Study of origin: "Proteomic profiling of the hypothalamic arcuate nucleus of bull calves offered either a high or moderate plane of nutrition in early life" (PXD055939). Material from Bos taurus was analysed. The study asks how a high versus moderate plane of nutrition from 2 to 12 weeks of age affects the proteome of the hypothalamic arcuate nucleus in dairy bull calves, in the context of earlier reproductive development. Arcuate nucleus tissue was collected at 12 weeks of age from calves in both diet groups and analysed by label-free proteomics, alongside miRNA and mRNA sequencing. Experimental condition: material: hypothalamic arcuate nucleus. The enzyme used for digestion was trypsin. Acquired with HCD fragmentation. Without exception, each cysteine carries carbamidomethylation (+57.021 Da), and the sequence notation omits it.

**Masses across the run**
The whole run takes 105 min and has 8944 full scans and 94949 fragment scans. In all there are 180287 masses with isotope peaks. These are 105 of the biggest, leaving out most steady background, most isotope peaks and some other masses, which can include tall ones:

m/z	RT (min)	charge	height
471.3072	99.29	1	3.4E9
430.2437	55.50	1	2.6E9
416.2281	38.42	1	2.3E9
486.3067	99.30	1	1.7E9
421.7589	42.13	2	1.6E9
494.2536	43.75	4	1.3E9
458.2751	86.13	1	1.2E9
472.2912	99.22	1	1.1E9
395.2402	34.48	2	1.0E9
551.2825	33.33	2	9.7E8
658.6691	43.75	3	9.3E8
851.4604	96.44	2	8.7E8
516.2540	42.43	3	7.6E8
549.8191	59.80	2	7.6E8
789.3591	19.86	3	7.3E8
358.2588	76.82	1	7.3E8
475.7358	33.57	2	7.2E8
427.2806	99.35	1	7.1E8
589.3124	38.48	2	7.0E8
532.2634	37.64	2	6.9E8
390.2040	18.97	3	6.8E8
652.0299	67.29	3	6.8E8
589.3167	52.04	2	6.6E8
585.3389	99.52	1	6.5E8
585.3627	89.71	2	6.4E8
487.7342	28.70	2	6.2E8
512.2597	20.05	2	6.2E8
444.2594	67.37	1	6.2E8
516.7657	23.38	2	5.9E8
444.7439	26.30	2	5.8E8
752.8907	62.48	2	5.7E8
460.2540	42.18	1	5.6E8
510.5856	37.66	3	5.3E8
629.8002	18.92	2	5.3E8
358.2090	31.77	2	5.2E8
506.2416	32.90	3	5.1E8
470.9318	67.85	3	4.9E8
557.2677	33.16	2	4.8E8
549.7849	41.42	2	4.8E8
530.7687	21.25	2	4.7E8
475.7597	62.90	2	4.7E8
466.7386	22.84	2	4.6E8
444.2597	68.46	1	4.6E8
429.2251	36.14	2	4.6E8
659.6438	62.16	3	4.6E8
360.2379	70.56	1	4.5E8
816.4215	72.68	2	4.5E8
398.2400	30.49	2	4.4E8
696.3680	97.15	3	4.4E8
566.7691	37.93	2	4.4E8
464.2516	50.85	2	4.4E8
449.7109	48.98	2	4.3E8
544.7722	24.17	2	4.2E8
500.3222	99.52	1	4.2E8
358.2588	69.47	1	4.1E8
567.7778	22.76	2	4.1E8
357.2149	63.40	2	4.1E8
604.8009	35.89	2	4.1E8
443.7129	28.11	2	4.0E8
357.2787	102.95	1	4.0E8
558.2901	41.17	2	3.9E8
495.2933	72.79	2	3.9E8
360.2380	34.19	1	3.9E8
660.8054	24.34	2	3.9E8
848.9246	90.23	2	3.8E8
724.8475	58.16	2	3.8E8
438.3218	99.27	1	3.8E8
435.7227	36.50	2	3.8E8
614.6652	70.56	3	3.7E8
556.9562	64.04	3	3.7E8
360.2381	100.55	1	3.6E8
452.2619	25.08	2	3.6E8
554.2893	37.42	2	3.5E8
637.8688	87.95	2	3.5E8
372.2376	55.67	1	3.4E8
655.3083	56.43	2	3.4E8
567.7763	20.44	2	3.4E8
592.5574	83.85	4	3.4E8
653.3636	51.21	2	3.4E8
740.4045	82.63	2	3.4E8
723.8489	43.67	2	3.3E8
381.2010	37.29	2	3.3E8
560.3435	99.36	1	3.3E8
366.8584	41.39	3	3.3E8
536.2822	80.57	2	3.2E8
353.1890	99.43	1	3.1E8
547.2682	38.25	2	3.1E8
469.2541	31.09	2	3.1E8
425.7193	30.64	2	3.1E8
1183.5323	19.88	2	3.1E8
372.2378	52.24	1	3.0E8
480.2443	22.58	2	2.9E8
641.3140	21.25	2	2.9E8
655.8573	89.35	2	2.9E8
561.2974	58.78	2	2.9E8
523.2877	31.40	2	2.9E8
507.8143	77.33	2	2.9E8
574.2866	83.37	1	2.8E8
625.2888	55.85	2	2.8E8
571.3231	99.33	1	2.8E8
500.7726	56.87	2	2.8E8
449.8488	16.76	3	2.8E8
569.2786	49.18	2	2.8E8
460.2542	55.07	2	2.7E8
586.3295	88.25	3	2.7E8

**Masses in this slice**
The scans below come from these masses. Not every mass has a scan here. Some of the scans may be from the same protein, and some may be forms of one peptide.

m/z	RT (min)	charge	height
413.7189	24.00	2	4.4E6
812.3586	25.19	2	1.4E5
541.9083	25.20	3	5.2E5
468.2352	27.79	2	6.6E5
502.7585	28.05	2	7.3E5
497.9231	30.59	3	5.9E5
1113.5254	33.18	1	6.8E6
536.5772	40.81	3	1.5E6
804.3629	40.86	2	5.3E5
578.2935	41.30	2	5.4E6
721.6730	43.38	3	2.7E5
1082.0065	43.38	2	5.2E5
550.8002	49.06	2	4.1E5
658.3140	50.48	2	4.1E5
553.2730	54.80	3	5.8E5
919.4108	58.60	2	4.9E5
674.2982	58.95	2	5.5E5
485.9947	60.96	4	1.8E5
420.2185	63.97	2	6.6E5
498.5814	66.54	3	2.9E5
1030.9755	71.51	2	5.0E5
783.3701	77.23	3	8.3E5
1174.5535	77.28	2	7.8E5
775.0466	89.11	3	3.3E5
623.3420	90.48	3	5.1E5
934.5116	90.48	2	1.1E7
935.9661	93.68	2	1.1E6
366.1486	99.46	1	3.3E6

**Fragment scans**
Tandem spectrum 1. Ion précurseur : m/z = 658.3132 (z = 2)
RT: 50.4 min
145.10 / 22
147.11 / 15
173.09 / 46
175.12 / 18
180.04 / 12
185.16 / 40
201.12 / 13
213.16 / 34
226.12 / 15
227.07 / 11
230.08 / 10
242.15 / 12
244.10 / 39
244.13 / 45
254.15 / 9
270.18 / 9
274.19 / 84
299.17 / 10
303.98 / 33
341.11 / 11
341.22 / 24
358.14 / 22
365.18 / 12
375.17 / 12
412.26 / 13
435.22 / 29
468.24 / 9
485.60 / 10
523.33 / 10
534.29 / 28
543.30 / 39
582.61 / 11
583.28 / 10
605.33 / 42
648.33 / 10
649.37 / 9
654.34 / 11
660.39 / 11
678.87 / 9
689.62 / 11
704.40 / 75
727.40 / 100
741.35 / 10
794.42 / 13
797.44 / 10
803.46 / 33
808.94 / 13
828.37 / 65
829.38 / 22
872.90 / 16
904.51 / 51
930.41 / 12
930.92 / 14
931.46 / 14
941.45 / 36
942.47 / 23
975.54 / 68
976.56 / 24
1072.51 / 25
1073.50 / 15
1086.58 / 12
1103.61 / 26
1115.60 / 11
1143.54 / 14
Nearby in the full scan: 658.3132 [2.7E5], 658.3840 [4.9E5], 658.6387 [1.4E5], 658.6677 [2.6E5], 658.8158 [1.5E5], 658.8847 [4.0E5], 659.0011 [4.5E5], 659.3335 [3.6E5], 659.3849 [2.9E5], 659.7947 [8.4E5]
Fragment matches:
y(1) 147.11
y(4) 468.24
y(5) 583.28
y(7) 741.35
y(8) 828.37
y(9) 941.45
y(10) 1072.51
y(11) 1143.54
b(2) 173.09
b(3) 244.13
b(4) 375.17
b(3)-H2O 226.12
a(2) 145.10
Assignment: TAAMLSSADSFSK
Confidence: 0.99
Other candidates: none in contention
Source protein: Syntaxin-binding protein 5 (STXBP5, E1BNK4)
Apparently also in the isolation window: VLQATVVAVGSGSK (2+), giving b(2) 213.16, b(3) 341.22, y(5) 435.22, y(7) 605.33, y(9) 803.46, y(10) 904.51, y(11) 975.54

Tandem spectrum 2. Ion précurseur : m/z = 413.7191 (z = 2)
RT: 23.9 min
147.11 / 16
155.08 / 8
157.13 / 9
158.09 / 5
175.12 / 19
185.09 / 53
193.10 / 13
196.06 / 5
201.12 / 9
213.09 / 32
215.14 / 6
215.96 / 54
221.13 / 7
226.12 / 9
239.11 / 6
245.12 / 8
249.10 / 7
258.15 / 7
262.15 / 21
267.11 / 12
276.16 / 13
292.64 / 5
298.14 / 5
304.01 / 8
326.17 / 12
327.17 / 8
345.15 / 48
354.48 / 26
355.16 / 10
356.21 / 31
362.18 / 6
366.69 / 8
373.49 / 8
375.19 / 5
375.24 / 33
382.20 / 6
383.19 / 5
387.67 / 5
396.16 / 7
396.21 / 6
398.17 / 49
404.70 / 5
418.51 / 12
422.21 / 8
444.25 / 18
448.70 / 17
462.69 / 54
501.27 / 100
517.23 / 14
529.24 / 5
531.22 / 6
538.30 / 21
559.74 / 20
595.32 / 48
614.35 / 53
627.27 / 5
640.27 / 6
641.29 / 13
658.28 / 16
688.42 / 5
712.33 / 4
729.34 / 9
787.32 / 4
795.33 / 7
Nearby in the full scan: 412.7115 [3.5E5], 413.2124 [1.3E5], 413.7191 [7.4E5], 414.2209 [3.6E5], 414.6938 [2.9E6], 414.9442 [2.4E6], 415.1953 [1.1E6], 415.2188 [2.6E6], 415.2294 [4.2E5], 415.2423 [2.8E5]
Fragment matches:
y(1) 147.11
y(2) 276.16
y(4) 444.25
y(5) 501.27
y(6) 614.35
y(7)^2+ 356.21
b(2) 213.09
b(3) 326.17
b(4) 383.19
y(2)-H2O 258.15
a(2) 185.09
internal-GPA 226.12
internal-PAE 298.14
internal-GPAE 355.16
Assignment: DPLGPAEK
Confidence: 0.99
Other candidates: none in contention
Source protein: Olfactomedin-like protein 3 (OLFML3, Q0VCP3)

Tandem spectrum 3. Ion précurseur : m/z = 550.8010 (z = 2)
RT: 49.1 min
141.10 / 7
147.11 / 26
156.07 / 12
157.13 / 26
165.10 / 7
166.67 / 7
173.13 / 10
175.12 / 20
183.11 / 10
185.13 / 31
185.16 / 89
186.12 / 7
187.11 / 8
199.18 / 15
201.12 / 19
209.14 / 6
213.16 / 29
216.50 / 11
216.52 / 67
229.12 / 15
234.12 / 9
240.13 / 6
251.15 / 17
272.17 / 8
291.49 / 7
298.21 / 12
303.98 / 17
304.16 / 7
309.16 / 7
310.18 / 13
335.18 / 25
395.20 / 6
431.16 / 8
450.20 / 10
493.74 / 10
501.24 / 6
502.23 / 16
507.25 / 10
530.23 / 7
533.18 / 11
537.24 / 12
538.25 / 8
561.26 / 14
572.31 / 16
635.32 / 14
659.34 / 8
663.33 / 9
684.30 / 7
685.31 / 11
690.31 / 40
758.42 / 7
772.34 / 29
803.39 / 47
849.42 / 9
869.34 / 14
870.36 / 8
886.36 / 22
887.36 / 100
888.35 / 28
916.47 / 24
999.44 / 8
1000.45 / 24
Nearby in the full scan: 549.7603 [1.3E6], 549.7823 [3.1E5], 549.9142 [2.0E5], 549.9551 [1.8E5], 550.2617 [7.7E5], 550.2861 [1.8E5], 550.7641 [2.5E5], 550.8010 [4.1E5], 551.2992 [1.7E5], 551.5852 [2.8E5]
Fragment matches:
y(1) 175.12
y(2) 304.16
y(4) 561.26
y(5) 690.31
y(6) 803.39
y(7) 916.47
b(2) 185.13
b(3) 298.21
a(2) 157.13
Assignment: ALLLEEQER
Confidence: 0.99
Other candidates: none in contention
Source protein: a variant or close relative of Kynurenine aminotransferase 3 (A0AAF6YGX9)

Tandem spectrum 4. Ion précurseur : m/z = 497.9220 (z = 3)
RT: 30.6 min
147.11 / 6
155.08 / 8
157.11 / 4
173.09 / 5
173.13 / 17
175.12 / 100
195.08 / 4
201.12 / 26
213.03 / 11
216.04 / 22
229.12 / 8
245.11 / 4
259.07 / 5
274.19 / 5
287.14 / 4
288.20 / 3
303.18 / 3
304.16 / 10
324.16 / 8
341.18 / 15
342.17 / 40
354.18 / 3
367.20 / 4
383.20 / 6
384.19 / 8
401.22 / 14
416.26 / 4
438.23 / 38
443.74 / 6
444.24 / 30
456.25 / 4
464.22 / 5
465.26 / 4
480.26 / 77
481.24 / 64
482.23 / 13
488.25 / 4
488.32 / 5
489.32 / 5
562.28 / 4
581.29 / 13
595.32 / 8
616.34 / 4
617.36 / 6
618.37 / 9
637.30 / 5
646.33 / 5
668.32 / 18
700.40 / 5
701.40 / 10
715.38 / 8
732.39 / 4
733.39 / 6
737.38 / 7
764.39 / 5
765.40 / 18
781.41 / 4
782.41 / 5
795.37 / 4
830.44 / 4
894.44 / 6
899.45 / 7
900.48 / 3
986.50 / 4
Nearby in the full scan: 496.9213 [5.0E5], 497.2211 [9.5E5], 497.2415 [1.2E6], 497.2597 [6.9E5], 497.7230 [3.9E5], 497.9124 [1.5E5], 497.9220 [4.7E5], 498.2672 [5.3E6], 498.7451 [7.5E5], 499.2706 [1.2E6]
Fragment matches:
y(1) 175.12
y(3) 303.18
y(4) 416.26
y(6) 616.34
y(9) 899.45
y(10) 986.50
y(11)^2+ 562.28
y(13)^2+ 646.33
b(2) 201.12
y(1)-H2O 157.11
a(2) 173.13
Assignment: VTPAHSPADAELGAR
Confidence: 0.99
Other candidates: none in contention
Source protein: Valine--tRNA ligase, mitochondrial (VARS2, F1N6L1)

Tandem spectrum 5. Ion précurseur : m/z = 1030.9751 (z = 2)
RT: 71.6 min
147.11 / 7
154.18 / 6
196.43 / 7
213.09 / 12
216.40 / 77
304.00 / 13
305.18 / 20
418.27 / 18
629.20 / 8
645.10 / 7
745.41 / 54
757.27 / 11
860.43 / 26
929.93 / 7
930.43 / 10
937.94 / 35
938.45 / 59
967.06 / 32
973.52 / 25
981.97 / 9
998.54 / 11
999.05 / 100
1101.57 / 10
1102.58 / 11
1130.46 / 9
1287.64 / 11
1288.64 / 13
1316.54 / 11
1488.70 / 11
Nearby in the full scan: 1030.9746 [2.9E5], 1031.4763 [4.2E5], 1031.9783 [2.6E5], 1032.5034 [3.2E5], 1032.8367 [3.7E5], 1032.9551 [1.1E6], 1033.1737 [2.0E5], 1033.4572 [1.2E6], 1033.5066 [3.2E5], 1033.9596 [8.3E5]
Fragment matches:
y(1) 147.11
y(3) 305.18
y(4) 418.27
y(7) 745.41
y(8) 860.43
y(9) 973.52
y(10) 1101.57
y(17)^2+ 937.94
b(12) 1316.54
y(17)^2+ M+1 938.45
y(10) M+1 1102.58
Assignment: GEPDSSSNWQLDPTELASK
Confidence: 0.99
Other candidates: none in contention
Source protein: a variant or close relative of Kynurenine aminotransferase 3 (A0AAF6YGX9)

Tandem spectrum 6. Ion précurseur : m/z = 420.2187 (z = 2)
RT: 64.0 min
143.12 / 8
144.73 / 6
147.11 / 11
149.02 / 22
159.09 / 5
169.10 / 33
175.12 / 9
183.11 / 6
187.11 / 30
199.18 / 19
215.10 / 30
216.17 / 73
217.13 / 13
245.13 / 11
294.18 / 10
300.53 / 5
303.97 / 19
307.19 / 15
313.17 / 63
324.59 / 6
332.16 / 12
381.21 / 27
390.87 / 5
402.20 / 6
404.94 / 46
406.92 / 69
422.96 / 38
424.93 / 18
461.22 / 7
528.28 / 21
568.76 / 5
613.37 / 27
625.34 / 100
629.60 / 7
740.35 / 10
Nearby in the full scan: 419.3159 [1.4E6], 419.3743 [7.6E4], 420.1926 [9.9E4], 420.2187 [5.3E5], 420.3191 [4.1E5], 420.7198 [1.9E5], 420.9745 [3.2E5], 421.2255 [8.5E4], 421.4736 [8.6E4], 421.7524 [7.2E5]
Fragment matches:
y(1) 147.11
y(2) 294.18
y(3) 381.21
y(4) 528.28
y(5) 625.34
y(5)^2+ 313.17
b(2) 215.10
a(2) 187.11
internal-PFS 332.16
Assignment: VDPFSFK
Confidence: 0.99
Other candidates: none in contention
Source protein: mitogen-activated protein kinase kinase kinase (MAP3K5, A0AAA9RXG7)

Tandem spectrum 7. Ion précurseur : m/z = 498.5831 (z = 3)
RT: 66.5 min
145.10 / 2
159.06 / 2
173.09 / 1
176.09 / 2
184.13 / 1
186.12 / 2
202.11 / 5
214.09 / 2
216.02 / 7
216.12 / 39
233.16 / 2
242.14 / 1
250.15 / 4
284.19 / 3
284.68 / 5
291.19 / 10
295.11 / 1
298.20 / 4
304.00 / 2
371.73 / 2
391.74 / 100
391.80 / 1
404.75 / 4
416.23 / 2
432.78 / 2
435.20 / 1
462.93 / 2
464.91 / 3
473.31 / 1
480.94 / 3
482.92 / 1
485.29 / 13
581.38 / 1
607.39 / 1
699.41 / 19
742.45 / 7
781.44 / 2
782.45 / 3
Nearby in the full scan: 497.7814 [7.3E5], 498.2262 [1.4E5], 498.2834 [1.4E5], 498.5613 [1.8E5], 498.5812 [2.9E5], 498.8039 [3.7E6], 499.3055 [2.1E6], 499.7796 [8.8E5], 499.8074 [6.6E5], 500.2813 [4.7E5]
Fragment matches:
y(3)^2+ 216.12
b(2) 173.09
a(2) 145.10
Assignment: TAPTESDFLTHFK
Confidence: 0.60
Other candidates: none of these - 0.40
Source protein: VWFA domain-containing protein (LOC101904063, A0ABI0P146), if the peptide is right

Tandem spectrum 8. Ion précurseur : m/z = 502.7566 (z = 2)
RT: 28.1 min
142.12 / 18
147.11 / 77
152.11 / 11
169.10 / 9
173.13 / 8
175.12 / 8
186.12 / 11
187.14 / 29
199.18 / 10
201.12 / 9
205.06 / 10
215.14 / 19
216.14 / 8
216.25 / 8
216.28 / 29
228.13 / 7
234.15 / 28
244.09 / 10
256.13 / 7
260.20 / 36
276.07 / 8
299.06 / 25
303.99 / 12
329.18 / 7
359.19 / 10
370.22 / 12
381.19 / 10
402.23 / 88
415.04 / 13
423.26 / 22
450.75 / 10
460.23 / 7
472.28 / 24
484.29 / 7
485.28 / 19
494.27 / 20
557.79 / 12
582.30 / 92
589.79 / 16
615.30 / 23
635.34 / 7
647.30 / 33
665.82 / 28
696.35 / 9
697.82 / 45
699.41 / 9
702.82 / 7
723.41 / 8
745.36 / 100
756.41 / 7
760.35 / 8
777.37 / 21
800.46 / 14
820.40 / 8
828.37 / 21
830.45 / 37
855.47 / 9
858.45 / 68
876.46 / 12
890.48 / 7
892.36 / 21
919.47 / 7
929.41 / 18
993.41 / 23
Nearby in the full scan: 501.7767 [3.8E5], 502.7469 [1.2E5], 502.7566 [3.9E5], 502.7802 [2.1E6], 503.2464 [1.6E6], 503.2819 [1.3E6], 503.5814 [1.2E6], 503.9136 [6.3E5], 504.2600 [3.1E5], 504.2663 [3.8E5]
Fragment matches:
y(1) 147.11
y(2) 260.20
y(4) 472.28
y(6) 699.41
y(7) 800.46
b(2) 205.06
Assignment: GM[+15.9949]TVQPDLK
Confidence: 0.90
Other candidates: none in contention
Source protein: NIPA like domain containing 3 (NIPAL3, E1BLE7)

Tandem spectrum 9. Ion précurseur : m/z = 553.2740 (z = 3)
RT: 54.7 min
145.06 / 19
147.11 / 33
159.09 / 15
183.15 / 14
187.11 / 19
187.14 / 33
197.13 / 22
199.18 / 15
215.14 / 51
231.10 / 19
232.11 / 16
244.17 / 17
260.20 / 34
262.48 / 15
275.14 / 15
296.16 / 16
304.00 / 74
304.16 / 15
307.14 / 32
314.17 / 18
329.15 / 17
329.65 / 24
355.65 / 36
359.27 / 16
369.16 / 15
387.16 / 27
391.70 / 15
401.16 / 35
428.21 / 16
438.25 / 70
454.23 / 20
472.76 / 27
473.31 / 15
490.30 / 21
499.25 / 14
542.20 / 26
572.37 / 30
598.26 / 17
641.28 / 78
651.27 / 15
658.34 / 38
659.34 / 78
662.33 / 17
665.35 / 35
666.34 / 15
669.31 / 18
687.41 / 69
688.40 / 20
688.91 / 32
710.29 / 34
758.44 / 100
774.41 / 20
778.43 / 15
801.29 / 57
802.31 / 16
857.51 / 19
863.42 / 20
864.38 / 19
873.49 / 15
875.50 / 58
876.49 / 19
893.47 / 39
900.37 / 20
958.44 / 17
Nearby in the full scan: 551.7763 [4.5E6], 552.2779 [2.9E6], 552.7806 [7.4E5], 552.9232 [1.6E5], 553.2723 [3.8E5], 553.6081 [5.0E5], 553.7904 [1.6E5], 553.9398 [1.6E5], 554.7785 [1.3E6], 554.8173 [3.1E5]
Fragment matches:
y(1) 147.11
y(2) 260.20
y(3) 359.27
y(4) 473.31
y(5) 572.37
y(6) 687.41
y(7) 758.44
y(8) 857.51
b(4) 542.20
b(5) 641.28
b(6) 801.29
b(6)^2+ 401.16
b(7) 900.37
internal-DVN 329.15
Assignment: M[+15.9949]EHQVCVADVNVLK
Confidence: 0.99
Other candidates: none in contention
Source protein: Threonine synthase like 1 (THNSL1, A0AAA9T2U9)

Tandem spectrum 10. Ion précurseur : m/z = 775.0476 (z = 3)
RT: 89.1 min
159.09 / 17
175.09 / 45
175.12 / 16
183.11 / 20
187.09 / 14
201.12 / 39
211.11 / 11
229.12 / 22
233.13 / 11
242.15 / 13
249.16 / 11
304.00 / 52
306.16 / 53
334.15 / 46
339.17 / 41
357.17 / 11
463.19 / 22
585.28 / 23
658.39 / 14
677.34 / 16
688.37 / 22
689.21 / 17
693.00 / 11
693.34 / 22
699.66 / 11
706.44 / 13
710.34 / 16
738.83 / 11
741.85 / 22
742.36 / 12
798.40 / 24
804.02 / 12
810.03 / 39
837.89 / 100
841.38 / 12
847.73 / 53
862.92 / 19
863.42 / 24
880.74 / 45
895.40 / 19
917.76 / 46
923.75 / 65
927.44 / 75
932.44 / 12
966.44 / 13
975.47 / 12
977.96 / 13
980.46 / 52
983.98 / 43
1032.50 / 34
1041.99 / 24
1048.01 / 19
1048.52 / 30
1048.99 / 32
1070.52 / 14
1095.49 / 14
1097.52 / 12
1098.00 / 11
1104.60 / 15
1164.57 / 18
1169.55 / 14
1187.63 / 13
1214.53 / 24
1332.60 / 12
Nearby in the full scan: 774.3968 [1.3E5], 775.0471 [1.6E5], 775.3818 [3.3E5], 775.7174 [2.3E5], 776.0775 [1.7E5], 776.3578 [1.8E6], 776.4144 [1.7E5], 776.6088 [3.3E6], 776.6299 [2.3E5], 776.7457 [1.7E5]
Fragment matches:
y(1) 175.12
y(6) 710.34
y(7) 841.38
y(12)^2+ 677.34
y(13)^2+ 741.85
y(14)^2+ 798.40
y(15)^2+ 862.92
y(16)^2+ 927.44
y(17)^2+ 983.98
y(18)^2+ 1048.01
b(2) 229.12
b(3) 357.17
y(17)-NH3^2+ 975.47
b(2)-H2O 211.11
b(3)-H2O 339.17
a(2) 201.12
y(15)^2+ M+1 863.42
y(18)^2+ M+1 1048.52
Assignment: EVQLEELEAGRDLMSTEAFR
Confidence: 0.99
Other candidates: none in contention
Source protein: Galactokinase (GALK1, A6H768)

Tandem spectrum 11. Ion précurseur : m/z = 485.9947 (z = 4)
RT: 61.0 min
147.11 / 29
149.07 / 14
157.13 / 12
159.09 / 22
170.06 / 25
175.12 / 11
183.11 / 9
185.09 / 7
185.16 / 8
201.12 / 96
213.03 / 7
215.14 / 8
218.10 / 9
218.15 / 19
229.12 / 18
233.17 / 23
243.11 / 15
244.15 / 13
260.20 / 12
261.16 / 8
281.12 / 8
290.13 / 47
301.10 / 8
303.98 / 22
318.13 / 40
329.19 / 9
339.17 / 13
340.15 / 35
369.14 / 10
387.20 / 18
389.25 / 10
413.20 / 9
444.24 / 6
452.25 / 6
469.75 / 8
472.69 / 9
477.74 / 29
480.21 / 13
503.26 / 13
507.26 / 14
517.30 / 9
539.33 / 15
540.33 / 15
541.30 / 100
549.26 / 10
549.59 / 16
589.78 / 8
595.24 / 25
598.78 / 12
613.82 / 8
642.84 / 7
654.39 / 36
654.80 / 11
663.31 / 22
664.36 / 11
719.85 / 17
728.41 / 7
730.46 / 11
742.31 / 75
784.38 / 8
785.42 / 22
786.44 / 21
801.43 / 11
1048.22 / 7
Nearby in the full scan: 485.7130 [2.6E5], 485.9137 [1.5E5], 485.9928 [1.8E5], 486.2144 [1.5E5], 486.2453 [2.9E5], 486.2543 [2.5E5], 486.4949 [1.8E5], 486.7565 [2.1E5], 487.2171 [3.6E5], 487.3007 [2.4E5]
Fragment matches:
y(1) 147.11
y(4) 517.30
y(5) 664.36
y(6) 801.43
y(7)^2+ 469.75
y(9)^2+ 598.78
y(10)^2+ 663.31
y(11)^2+ 719.85
b(2) 261.16
b(4) 503.26
y(9)-H2O^2+ 589.78
y(10)-NH3^2+ 654.80
a(2) 233.17
Assignment: LFNQLEEEHHFQIEK
Confidence: 0.99
Other candidates: none in contention
Source protein: Threonine synthase like 1 (THNSL1, A0AAA9T2U9)

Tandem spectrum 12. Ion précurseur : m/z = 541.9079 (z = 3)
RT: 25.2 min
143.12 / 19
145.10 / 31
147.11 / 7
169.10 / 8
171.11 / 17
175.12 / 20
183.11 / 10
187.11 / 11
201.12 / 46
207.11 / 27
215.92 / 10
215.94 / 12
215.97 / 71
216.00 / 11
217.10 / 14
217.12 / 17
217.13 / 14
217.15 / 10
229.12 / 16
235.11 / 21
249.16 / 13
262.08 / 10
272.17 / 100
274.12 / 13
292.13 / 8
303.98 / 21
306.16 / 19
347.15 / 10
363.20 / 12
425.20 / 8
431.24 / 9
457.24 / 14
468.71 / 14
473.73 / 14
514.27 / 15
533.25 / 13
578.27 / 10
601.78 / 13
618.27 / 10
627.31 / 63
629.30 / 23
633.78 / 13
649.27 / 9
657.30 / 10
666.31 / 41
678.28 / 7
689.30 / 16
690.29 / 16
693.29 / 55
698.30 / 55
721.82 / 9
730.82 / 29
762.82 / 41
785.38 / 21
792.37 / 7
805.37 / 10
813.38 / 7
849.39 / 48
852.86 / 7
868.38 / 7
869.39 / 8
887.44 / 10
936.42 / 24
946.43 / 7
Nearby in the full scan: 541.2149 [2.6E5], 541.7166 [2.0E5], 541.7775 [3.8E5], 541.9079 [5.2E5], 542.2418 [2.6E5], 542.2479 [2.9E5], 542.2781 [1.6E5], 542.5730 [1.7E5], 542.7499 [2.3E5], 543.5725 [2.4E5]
Fragment matches:
y(1) 175.12
y(2) 306.16
y(5) 678.28
y(10)^2+ 633.78
y(11)^2+ 698.30
y(12)^2+ 762.82
b(2) 229.12
b(8) 946.43
y(10)-CH4SO^2+ 601.78
y(11)-CH4SO^2+ 666.31
y(11)-H2O^2+ 689.30
y(12)-CH4SO^2+ 730.82
a(2) 201.12
Assignment: VEEVRDAM[+15.9949]ENEMR
Confidence: 0.99
Other candidates: none in contention
Source protein: MICOS complex subunit MIC60 (IMMT, F1MXX0)

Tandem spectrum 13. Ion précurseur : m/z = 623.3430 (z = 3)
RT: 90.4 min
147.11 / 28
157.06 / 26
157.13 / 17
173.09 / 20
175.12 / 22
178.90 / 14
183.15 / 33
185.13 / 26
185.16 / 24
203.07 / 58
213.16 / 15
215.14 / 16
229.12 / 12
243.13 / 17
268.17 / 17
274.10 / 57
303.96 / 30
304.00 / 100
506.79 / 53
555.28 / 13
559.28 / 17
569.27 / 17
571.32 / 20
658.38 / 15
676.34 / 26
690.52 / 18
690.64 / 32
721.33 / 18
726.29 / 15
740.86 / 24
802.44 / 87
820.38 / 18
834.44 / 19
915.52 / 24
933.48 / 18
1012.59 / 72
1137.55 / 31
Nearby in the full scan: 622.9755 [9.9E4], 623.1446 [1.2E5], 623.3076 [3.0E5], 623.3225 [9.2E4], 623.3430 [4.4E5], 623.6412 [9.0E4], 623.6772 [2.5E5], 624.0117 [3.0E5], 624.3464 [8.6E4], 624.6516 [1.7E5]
Fragment matches:
y(1) 175.12
y(6) 658.38
y(8) 802.44
y(9) 915.52
y(10) 1012.59
y(10)^2+ 506.79
b(2) 173.09
b(6) 559.28
internal-PLG 268.17
Assignment: TASADLPTVPLGSAVEAIR
Confidence: 0.90
Other candidates: none in contention
Source protein: MICOS complex subunit MIC60 (IMMT, F1MXX0)
Apparently also in the isolation window: SDALETLGFLNHYQMK (3+), giving y(1) 147.11, b(2) 203.07, b(3) 274.10, y(4) 569.27, y(6) 820.38, y(9) 1137.55

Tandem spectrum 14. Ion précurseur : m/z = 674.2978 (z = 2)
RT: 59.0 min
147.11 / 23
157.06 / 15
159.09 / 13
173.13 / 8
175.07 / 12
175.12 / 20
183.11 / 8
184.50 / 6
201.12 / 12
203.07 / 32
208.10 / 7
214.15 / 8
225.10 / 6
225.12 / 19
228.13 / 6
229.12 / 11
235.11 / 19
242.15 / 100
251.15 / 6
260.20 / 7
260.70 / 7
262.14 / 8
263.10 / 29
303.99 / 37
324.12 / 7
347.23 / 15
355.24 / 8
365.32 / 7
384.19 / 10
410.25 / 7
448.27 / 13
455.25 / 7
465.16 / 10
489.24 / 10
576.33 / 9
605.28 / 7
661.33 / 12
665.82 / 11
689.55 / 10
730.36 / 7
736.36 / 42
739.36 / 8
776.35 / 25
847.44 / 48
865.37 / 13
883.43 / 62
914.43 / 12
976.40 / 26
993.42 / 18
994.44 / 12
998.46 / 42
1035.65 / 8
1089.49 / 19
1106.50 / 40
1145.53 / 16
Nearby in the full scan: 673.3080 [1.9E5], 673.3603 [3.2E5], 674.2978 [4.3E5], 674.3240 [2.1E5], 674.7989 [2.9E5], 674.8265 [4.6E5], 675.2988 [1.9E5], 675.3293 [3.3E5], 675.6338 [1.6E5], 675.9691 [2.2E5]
Fragment matches:
y(1) 147.11
y(2) 260.20
y(3) 347.23
y(4) 448.27
y(5) 576.33
y(6) 736.36
y(7) 883.43
y(8) 998.46
y(9) 1145.53
b(2) 203.07
b(4) 465.16
a(2) 175.07
Assignment: SDFDFCQTSIK
Confidence: 0.99
Other candidates: none in contention
Source protein: Threonine synthase like 1 (THNSL1, A0AAA9T2U9)

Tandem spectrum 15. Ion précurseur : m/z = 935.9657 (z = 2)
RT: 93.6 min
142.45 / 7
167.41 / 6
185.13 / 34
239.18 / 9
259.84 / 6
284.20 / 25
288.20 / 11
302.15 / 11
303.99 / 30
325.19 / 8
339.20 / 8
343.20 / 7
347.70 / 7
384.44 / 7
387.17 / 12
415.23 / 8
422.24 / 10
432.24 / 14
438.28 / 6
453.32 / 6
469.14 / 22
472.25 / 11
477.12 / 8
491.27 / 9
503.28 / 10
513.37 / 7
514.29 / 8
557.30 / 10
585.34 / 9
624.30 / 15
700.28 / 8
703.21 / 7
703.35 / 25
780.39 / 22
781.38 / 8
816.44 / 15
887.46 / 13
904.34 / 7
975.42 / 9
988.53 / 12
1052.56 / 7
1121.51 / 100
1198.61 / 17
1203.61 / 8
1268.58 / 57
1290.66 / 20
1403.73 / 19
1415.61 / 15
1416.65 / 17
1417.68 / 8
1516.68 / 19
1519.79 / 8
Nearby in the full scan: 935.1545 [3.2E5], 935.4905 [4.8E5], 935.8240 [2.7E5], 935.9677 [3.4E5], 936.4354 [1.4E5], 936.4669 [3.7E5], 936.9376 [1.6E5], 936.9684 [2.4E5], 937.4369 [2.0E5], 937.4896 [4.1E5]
Fragment matches:
y(3) 422.24
y(5) 624.30
y(7) 780.39
y(10) 1121.51
y(11) 1268.58
y(13) 1516.68
b(2) 185.13
b(3) 284.20
b(5)-H2O 438.28
b(6)-H2O 585.34
internal-AVAT 343.20
Assignment: IAVATFFPEDGVSDFQK
Confidence: 0.99
Other candidates: none in contention
Source protein: Threonine synthase like 1 (THNSL1, A0AAA9T2U9)

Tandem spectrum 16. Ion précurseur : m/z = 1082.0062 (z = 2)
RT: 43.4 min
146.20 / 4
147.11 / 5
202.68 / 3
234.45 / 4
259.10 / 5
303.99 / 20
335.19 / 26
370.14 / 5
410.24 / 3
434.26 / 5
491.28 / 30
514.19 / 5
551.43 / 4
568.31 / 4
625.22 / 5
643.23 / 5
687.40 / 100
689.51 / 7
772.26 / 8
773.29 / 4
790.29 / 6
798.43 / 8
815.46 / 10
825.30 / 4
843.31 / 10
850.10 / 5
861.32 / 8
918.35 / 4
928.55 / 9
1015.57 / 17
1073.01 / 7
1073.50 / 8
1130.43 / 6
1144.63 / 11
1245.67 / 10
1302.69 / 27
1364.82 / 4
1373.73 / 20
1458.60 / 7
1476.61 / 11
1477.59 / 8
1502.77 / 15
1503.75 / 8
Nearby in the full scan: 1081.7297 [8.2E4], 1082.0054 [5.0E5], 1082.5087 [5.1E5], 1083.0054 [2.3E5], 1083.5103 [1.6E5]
Fragment matches:
y(1) 147.11
y(3) 335.19
y(4) 434.26
y(5) 491.28
y(7) 687.40
y(8) 815.46
y(9) 928.55
y(10) 1015.57
y(11) 1144.63
y(12) 1245.67
y(13) 1302.69
y(14) 1373.73
y(15) 1502.77
b(4) 259.10
b(9) 790.29
b(10) 861.32
b(11) 918.35
b(16) 1476.61
y(8)-NH3 798.43
b(5)-H2O 370.14
b(7)-H2O 514.19
b(8)-H2O 643.23
b(9)-H2O 772.26
b(10)-H2O 843.31
b(13)-H2O 1130.43
b(16)-H2O 1458.60
parent-H2O^2+ 1073.01
parent-NH3^2+ 1073.50
Assignment: GGSGEGSEEAGTESLQPVGVSTK
Confidence: 0.99
Other candidates: none in contention
Source protein: Immunity related GTPase Q (IRGQ, A0A3Q1MAH9)

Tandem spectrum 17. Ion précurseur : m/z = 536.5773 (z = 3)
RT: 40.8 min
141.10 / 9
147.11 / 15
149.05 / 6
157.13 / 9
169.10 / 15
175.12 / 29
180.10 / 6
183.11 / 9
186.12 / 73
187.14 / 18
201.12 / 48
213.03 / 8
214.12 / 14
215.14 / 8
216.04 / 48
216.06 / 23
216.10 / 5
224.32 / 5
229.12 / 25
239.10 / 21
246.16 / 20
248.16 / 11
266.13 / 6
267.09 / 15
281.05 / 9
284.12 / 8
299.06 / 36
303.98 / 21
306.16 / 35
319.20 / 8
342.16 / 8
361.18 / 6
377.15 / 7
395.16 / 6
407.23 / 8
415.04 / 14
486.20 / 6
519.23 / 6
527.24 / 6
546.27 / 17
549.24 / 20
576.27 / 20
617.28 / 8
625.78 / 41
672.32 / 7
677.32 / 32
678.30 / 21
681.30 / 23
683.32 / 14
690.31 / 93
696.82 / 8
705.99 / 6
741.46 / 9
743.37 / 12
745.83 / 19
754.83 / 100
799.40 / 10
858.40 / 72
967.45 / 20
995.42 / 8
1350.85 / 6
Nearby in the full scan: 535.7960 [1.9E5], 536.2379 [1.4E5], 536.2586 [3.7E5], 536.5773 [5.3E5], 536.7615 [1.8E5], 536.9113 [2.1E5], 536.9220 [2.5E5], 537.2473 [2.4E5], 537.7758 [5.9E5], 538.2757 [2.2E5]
Relative to scan 12, this peptide measures about 15.99 Da lighter. Recurring here: scan 12's b(2), y(1) and y(2). Shifted by that mass, divided by the ion's charge: that scan's y(10)^2+ to 625.78, y(11)^2+ to 690.31, y(12)^2+ to 754.83.
Fragment matches:
y(1) 175.12
y(2) 306.16
y(4) 549.24
y(10)^2+ 625.78
y(11)^2+ 690.31
y(12)^2+ 754.83
b(2) 229.12
b(7) 799.40
y(10)-NH3^2+ 617.28
y(11)-H2O^2+ 681.30
y(12)-H2O^2+ 745.83
a(2) 201.12
Assignment: VEEVRDAMENEMR
Confidence: 0.99
Other candidates: none in contention
Source protein: MICOS complex subunit MIC60 (IMMT, F1MXX0)

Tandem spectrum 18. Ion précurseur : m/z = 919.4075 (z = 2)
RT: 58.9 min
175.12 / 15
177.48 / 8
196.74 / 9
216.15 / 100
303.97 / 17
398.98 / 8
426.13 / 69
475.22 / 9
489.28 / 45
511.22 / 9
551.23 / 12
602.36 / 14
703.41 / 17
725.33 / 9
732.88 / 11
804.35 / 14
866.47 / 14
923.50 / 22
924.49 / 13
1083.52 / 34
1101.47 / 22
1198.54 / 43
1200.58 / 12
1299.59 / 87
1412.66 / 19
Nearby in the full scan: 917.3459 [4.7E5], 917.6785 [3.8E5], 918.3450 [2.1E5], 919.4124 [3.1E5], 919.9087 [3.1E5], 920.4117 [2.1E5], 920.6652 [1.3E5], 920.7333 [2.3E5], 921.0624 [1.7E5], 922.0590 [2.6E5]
Fragment matches:
y(1) 175.12
y(4) 489.28
y(5) 602.36
y(6) 703.41
y(7) 866.47
y(8) 923.50
y(9) 1083.52
y(10) 1198.54
y(11) 1299.59
y(12) 1412.66
b(3) 426.13
Assignment: YDM[+15.9949]ITDCGYTISQVR
Confidence: 0.99
Other candidates: none in contention
Source protein: Olfactomedin-like protein 3 (OLFML3, Q0VCP3)

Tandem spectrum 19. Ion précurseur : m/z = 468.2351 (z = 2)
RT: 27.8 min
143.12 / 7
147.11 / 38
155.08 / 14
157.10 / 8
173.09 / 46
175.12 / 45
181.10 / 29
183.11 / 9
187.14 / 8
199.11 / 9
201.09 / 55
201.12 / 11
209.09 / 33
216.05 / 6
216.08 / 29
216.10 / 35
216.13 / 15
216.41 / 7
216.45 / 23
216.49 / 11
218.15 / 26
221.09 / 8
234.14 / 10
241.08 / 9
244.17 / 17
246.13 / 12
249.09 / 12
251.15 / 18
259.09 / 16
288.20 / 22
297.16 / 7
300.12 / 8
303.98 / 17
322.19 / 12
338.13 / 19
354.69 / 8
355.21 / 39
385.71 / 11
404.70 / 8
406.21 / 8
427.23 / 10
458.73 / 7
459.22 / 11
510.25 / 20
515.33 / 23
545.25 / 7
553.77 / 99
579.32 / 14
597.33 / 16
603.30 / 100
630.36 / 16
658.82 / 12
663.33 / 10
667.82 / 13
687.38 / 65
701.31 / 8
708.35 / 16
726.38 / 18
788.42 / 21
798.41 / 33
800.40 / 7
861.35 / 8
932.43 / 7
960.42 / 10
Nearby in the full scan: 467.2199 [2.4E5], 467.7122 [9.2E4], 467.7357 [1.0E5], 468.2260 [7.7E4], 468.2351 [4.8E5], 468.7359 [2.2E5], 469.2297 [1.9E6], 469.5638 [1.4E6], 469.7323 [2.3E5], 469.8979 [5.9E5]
Fragment matches:
y(1) 175.12
y(2) 288.20
y(4) 515.33
y(5) 630.36
y(6) 687.38
y(7) 788.42
b(2) 249.09
y(7)-H2O^2+ 385.71
a(2) 221.09
Assignment: M[+15.9949]TGDNIIR
Confidence: 0.99
Other candidates: none in contention
Source protein: NIPA like domain containing 3 (NIPAL3, E1BLE7)

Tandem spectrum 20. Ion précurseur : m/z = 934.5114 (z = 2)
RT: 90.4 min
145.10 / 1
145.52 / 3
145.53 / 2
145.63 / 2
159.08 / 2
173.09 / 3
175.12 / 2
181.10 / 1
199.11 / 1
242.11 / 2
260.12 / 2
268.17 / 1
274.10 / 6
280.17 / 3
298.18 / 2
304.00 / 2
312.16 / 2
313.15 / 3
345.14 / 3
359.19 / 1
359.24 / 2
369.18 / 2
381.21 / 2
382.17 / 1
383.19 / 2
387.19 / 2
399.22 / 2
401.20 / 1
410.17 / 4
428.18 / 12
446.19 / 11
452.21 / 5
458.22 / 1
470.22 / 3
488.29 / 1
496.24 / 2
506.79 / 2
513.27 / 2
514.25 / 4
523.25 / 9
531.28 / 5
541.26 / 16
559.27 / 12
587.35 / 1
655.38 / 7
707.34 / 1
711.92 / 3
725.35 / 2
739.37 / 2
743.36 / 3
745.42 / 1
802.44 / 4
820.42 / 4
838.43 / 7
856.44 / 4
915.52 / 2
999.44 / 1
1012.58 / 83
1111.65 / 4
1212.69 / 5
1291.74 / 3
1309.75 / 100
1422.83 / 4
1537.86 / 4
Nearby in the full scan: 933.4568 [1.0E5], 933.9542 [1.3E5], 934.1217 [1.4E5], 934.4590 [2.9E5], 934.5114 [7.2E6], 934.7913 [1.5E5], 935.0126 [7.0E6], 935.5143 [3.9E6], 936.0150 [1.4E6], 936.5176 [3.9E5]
Same neutral mass as scan 13, at another charge and at about the same time. The peaks in common include scan 13's b(2), b(6), y(1), y(8), y(9), y(10) and y(10)^2+.
Fragment matches:
y(1) 175.12
y(3) 359.24
y(4) 488.29
y(5) 587.35
y(7) 745.42
y(8) 802.44
y(9) 915.52
y(10) 1012.58
y(10)^2+ 506.79
y(11) 1111.65
y(12) 1212.69
y(13) 1309.75
y(13)^2+ 655.38
y(14) 1422.83
y(14)^2+ 711.92
y(15) 1537.86
b(2) 173.09
b(3) 260.12
b(5) 446.19
b(6) 559.27
b(9) 856.44
y(13)-H2O 1291.74
b(3)-H2O 242.11
b(4)-H2O 313.15
b(5)-H2O 428.18
b(6)-H2O 541.26
b(9)-H2O 838.43
a(2) 145.10
a(6) 531.28
internal-AS 159.08
internal-PT-H2O 181.10
internal-PT 199.11
internal-PLG 268.17
internal-SAD 274.10
internal-PTV-H2O 280.17
internal-PTV 298.18
internal-ASAD 345.14
internal-SADL 387.19
Assignment: TASADLPTVPLGSAVEAIR
Confidence: 0.99
Other candidates: none in contention
Source protein: MICOS complex subunit MIC60 (IMMT, F1MXX0)

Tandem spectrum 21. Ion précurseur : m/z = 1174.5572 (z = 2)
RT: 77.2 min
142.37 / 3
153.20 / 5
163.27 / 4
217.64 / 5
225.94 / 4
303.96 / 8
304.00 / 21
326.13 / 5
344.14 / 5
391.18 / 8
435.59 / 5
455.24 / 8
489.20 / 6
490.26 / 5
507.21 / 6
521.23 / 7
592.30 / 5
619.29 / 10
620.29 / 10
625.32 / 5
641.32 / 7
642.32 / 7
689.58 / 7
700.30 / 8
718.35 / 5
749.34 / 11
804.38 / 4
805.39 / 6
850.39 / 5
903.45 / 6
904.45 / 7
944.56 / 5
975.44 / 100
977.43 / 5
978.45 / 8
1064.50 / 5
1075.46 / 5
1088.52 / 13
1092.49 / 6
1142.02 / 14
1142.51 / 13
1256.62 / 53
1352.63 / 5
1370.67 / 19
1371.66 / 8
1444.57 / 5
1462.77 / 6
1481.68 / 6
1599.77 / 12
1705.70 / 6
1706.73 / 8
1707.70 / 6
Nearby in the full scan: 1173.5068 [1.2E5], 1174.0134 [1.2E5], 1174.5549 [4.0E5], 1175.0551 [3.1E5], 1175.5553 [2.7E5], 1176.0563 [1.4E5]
Fragment matches:
y(3) 391.18
y(4) 490.26
y(5) 619.29
y(8) 975.44
y(9) 1088.52
y(11) 1256.62
y(12) 1370.67
y(14) 1599.77
b(3) 344.14
b(4) 507.21
b(5) 620.29
b(6) 749.34
b(7) 850.39
b(8) 978.45
b(9) 1092.49
y(12)-H2O 1352.63
y(13)-NH3 1481.68
b(3)-H2O 326.13
b(4)-H2O 489.20
b(9)-NH3 1075.46
a(5) 592.30
a(9) 1064.50
internal-DYLE 521.23
internal-PCVEVD 700.30
Assignment: EVDYLETQNPALPCVEVDEK
Confidence: 0.99
Other candidates: none in contention
Source protein: Olfactomedin-like protein 3 (OLFML3, Q0VCP3)

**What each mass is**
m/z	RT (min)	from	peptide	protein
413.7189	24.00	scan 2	DPLGPAEK	OLFML3
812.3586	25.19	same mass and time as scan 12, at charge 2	VEEVRDAM[+15.9949]ENEMR	IMMT
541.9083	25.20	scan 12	VEEVRDAM[+15.9949]ENEMR	IMMT
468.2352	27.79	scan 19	M[+15.9949]TGDNIIR	NIPAL3
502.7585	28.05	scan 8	GM[+15.9949]TVQPDLK	NIPAL3
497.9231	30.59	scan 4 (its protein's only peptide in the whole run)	VTPAHSPADAELGAR	VARS2 (rests on one peptide)
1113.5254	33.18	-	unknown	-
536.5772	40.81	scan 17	VEEVRDAMENEMR	IMMT
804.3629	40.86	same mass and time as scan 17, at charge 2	VEEVRDAMENEMR	IMMT
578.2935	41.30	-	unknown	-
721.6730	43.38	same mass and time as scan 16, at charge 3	GGSGEGSEEAGTESLQPVGVSTK	IRGQ
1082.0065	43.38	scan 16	GGSGEGSEEAGTESLQPVGVSTK	IRGQ
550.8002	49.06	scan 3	ALLLEEQER	a variant or close relative of Kynurenine aminotransferase 3 (A0AAF6YGX9)
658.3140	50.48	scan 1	TAAMLSSADSFSK	STXBP5
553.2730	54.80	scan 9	M[+15.9949]EHQVCVADVNVLK	THNSL1
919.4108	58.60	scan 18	YDM[+15.9949]ITDCGYTISQVR	OLFML3
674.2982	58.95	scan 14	SDFDFCQTSIK	THNSL1
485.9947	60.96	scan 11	LFNQLEEEHHFQIEK	THNSL1
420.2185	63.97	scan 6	VDPFSFK	MAP3K5
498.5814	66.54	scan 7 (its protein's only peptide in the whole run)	TAPTESDFLTHFK (uncertain)	VWFA domain-containing protein (A0ABI0P146), if the peptide is right (rests on one peptide)
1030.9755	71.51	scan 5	GEPDSSSNWQLDPTELASK	a variant or close relative of Kynurenine aminotransferase 3 (A0AAF6YGX9)
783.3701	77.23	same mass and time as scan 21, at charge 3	EVDYLETQNPALPCVEVDEK	OLFML3
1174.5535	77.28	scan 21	EVDYLETQNPALPCVEVDEK	OLFML3
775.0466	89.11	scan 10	EVQLEELEAGRDLMSTEAFR	GALK1
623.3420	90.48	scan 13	TASADLPTVPLGSAVEAIR	IMMT
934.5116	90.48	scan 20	TASADLPTVPLGSAVEAIR	IMMT
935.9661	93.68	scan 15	IAVATFFPEDGVSDFQK	THNSL1
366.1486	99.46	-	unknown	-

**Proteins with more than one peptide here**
- Scans 2, 18 and 21: 3 peptides of Olfactomedin-like protein 3 (OLFML3, Q0VCP3). These scans cover residues 93-112, 129-143 and 161-168 of its 406 residues.
- Scans 3 and 5: 2 peptides of Kynurenine aminotransferase 3 (A0AAF6YGX9) or of its close relatives.
- Scans 8 and 19: 2 peptides of NIPA like domain containing 3 (NIPAL3, E1BLE7). These scans cover residues 162-169 and 349-357 of its 406 residues.
- Scans 9, 11, 14 and 15: 4 peptides of Threonine synthase like 1 (THNSL1, A0AAA9T2U9). These scans cover residues 401-417, 435-445, 590-604 and 718-731 of its 748 residues.
- Scans 12, 13, 17 and 20: 2 peptides of MICOS complex subunit MIC60 (IMMT, F1MXX0). These scans cover residues 452-464 and 566-584 of its 749 residues.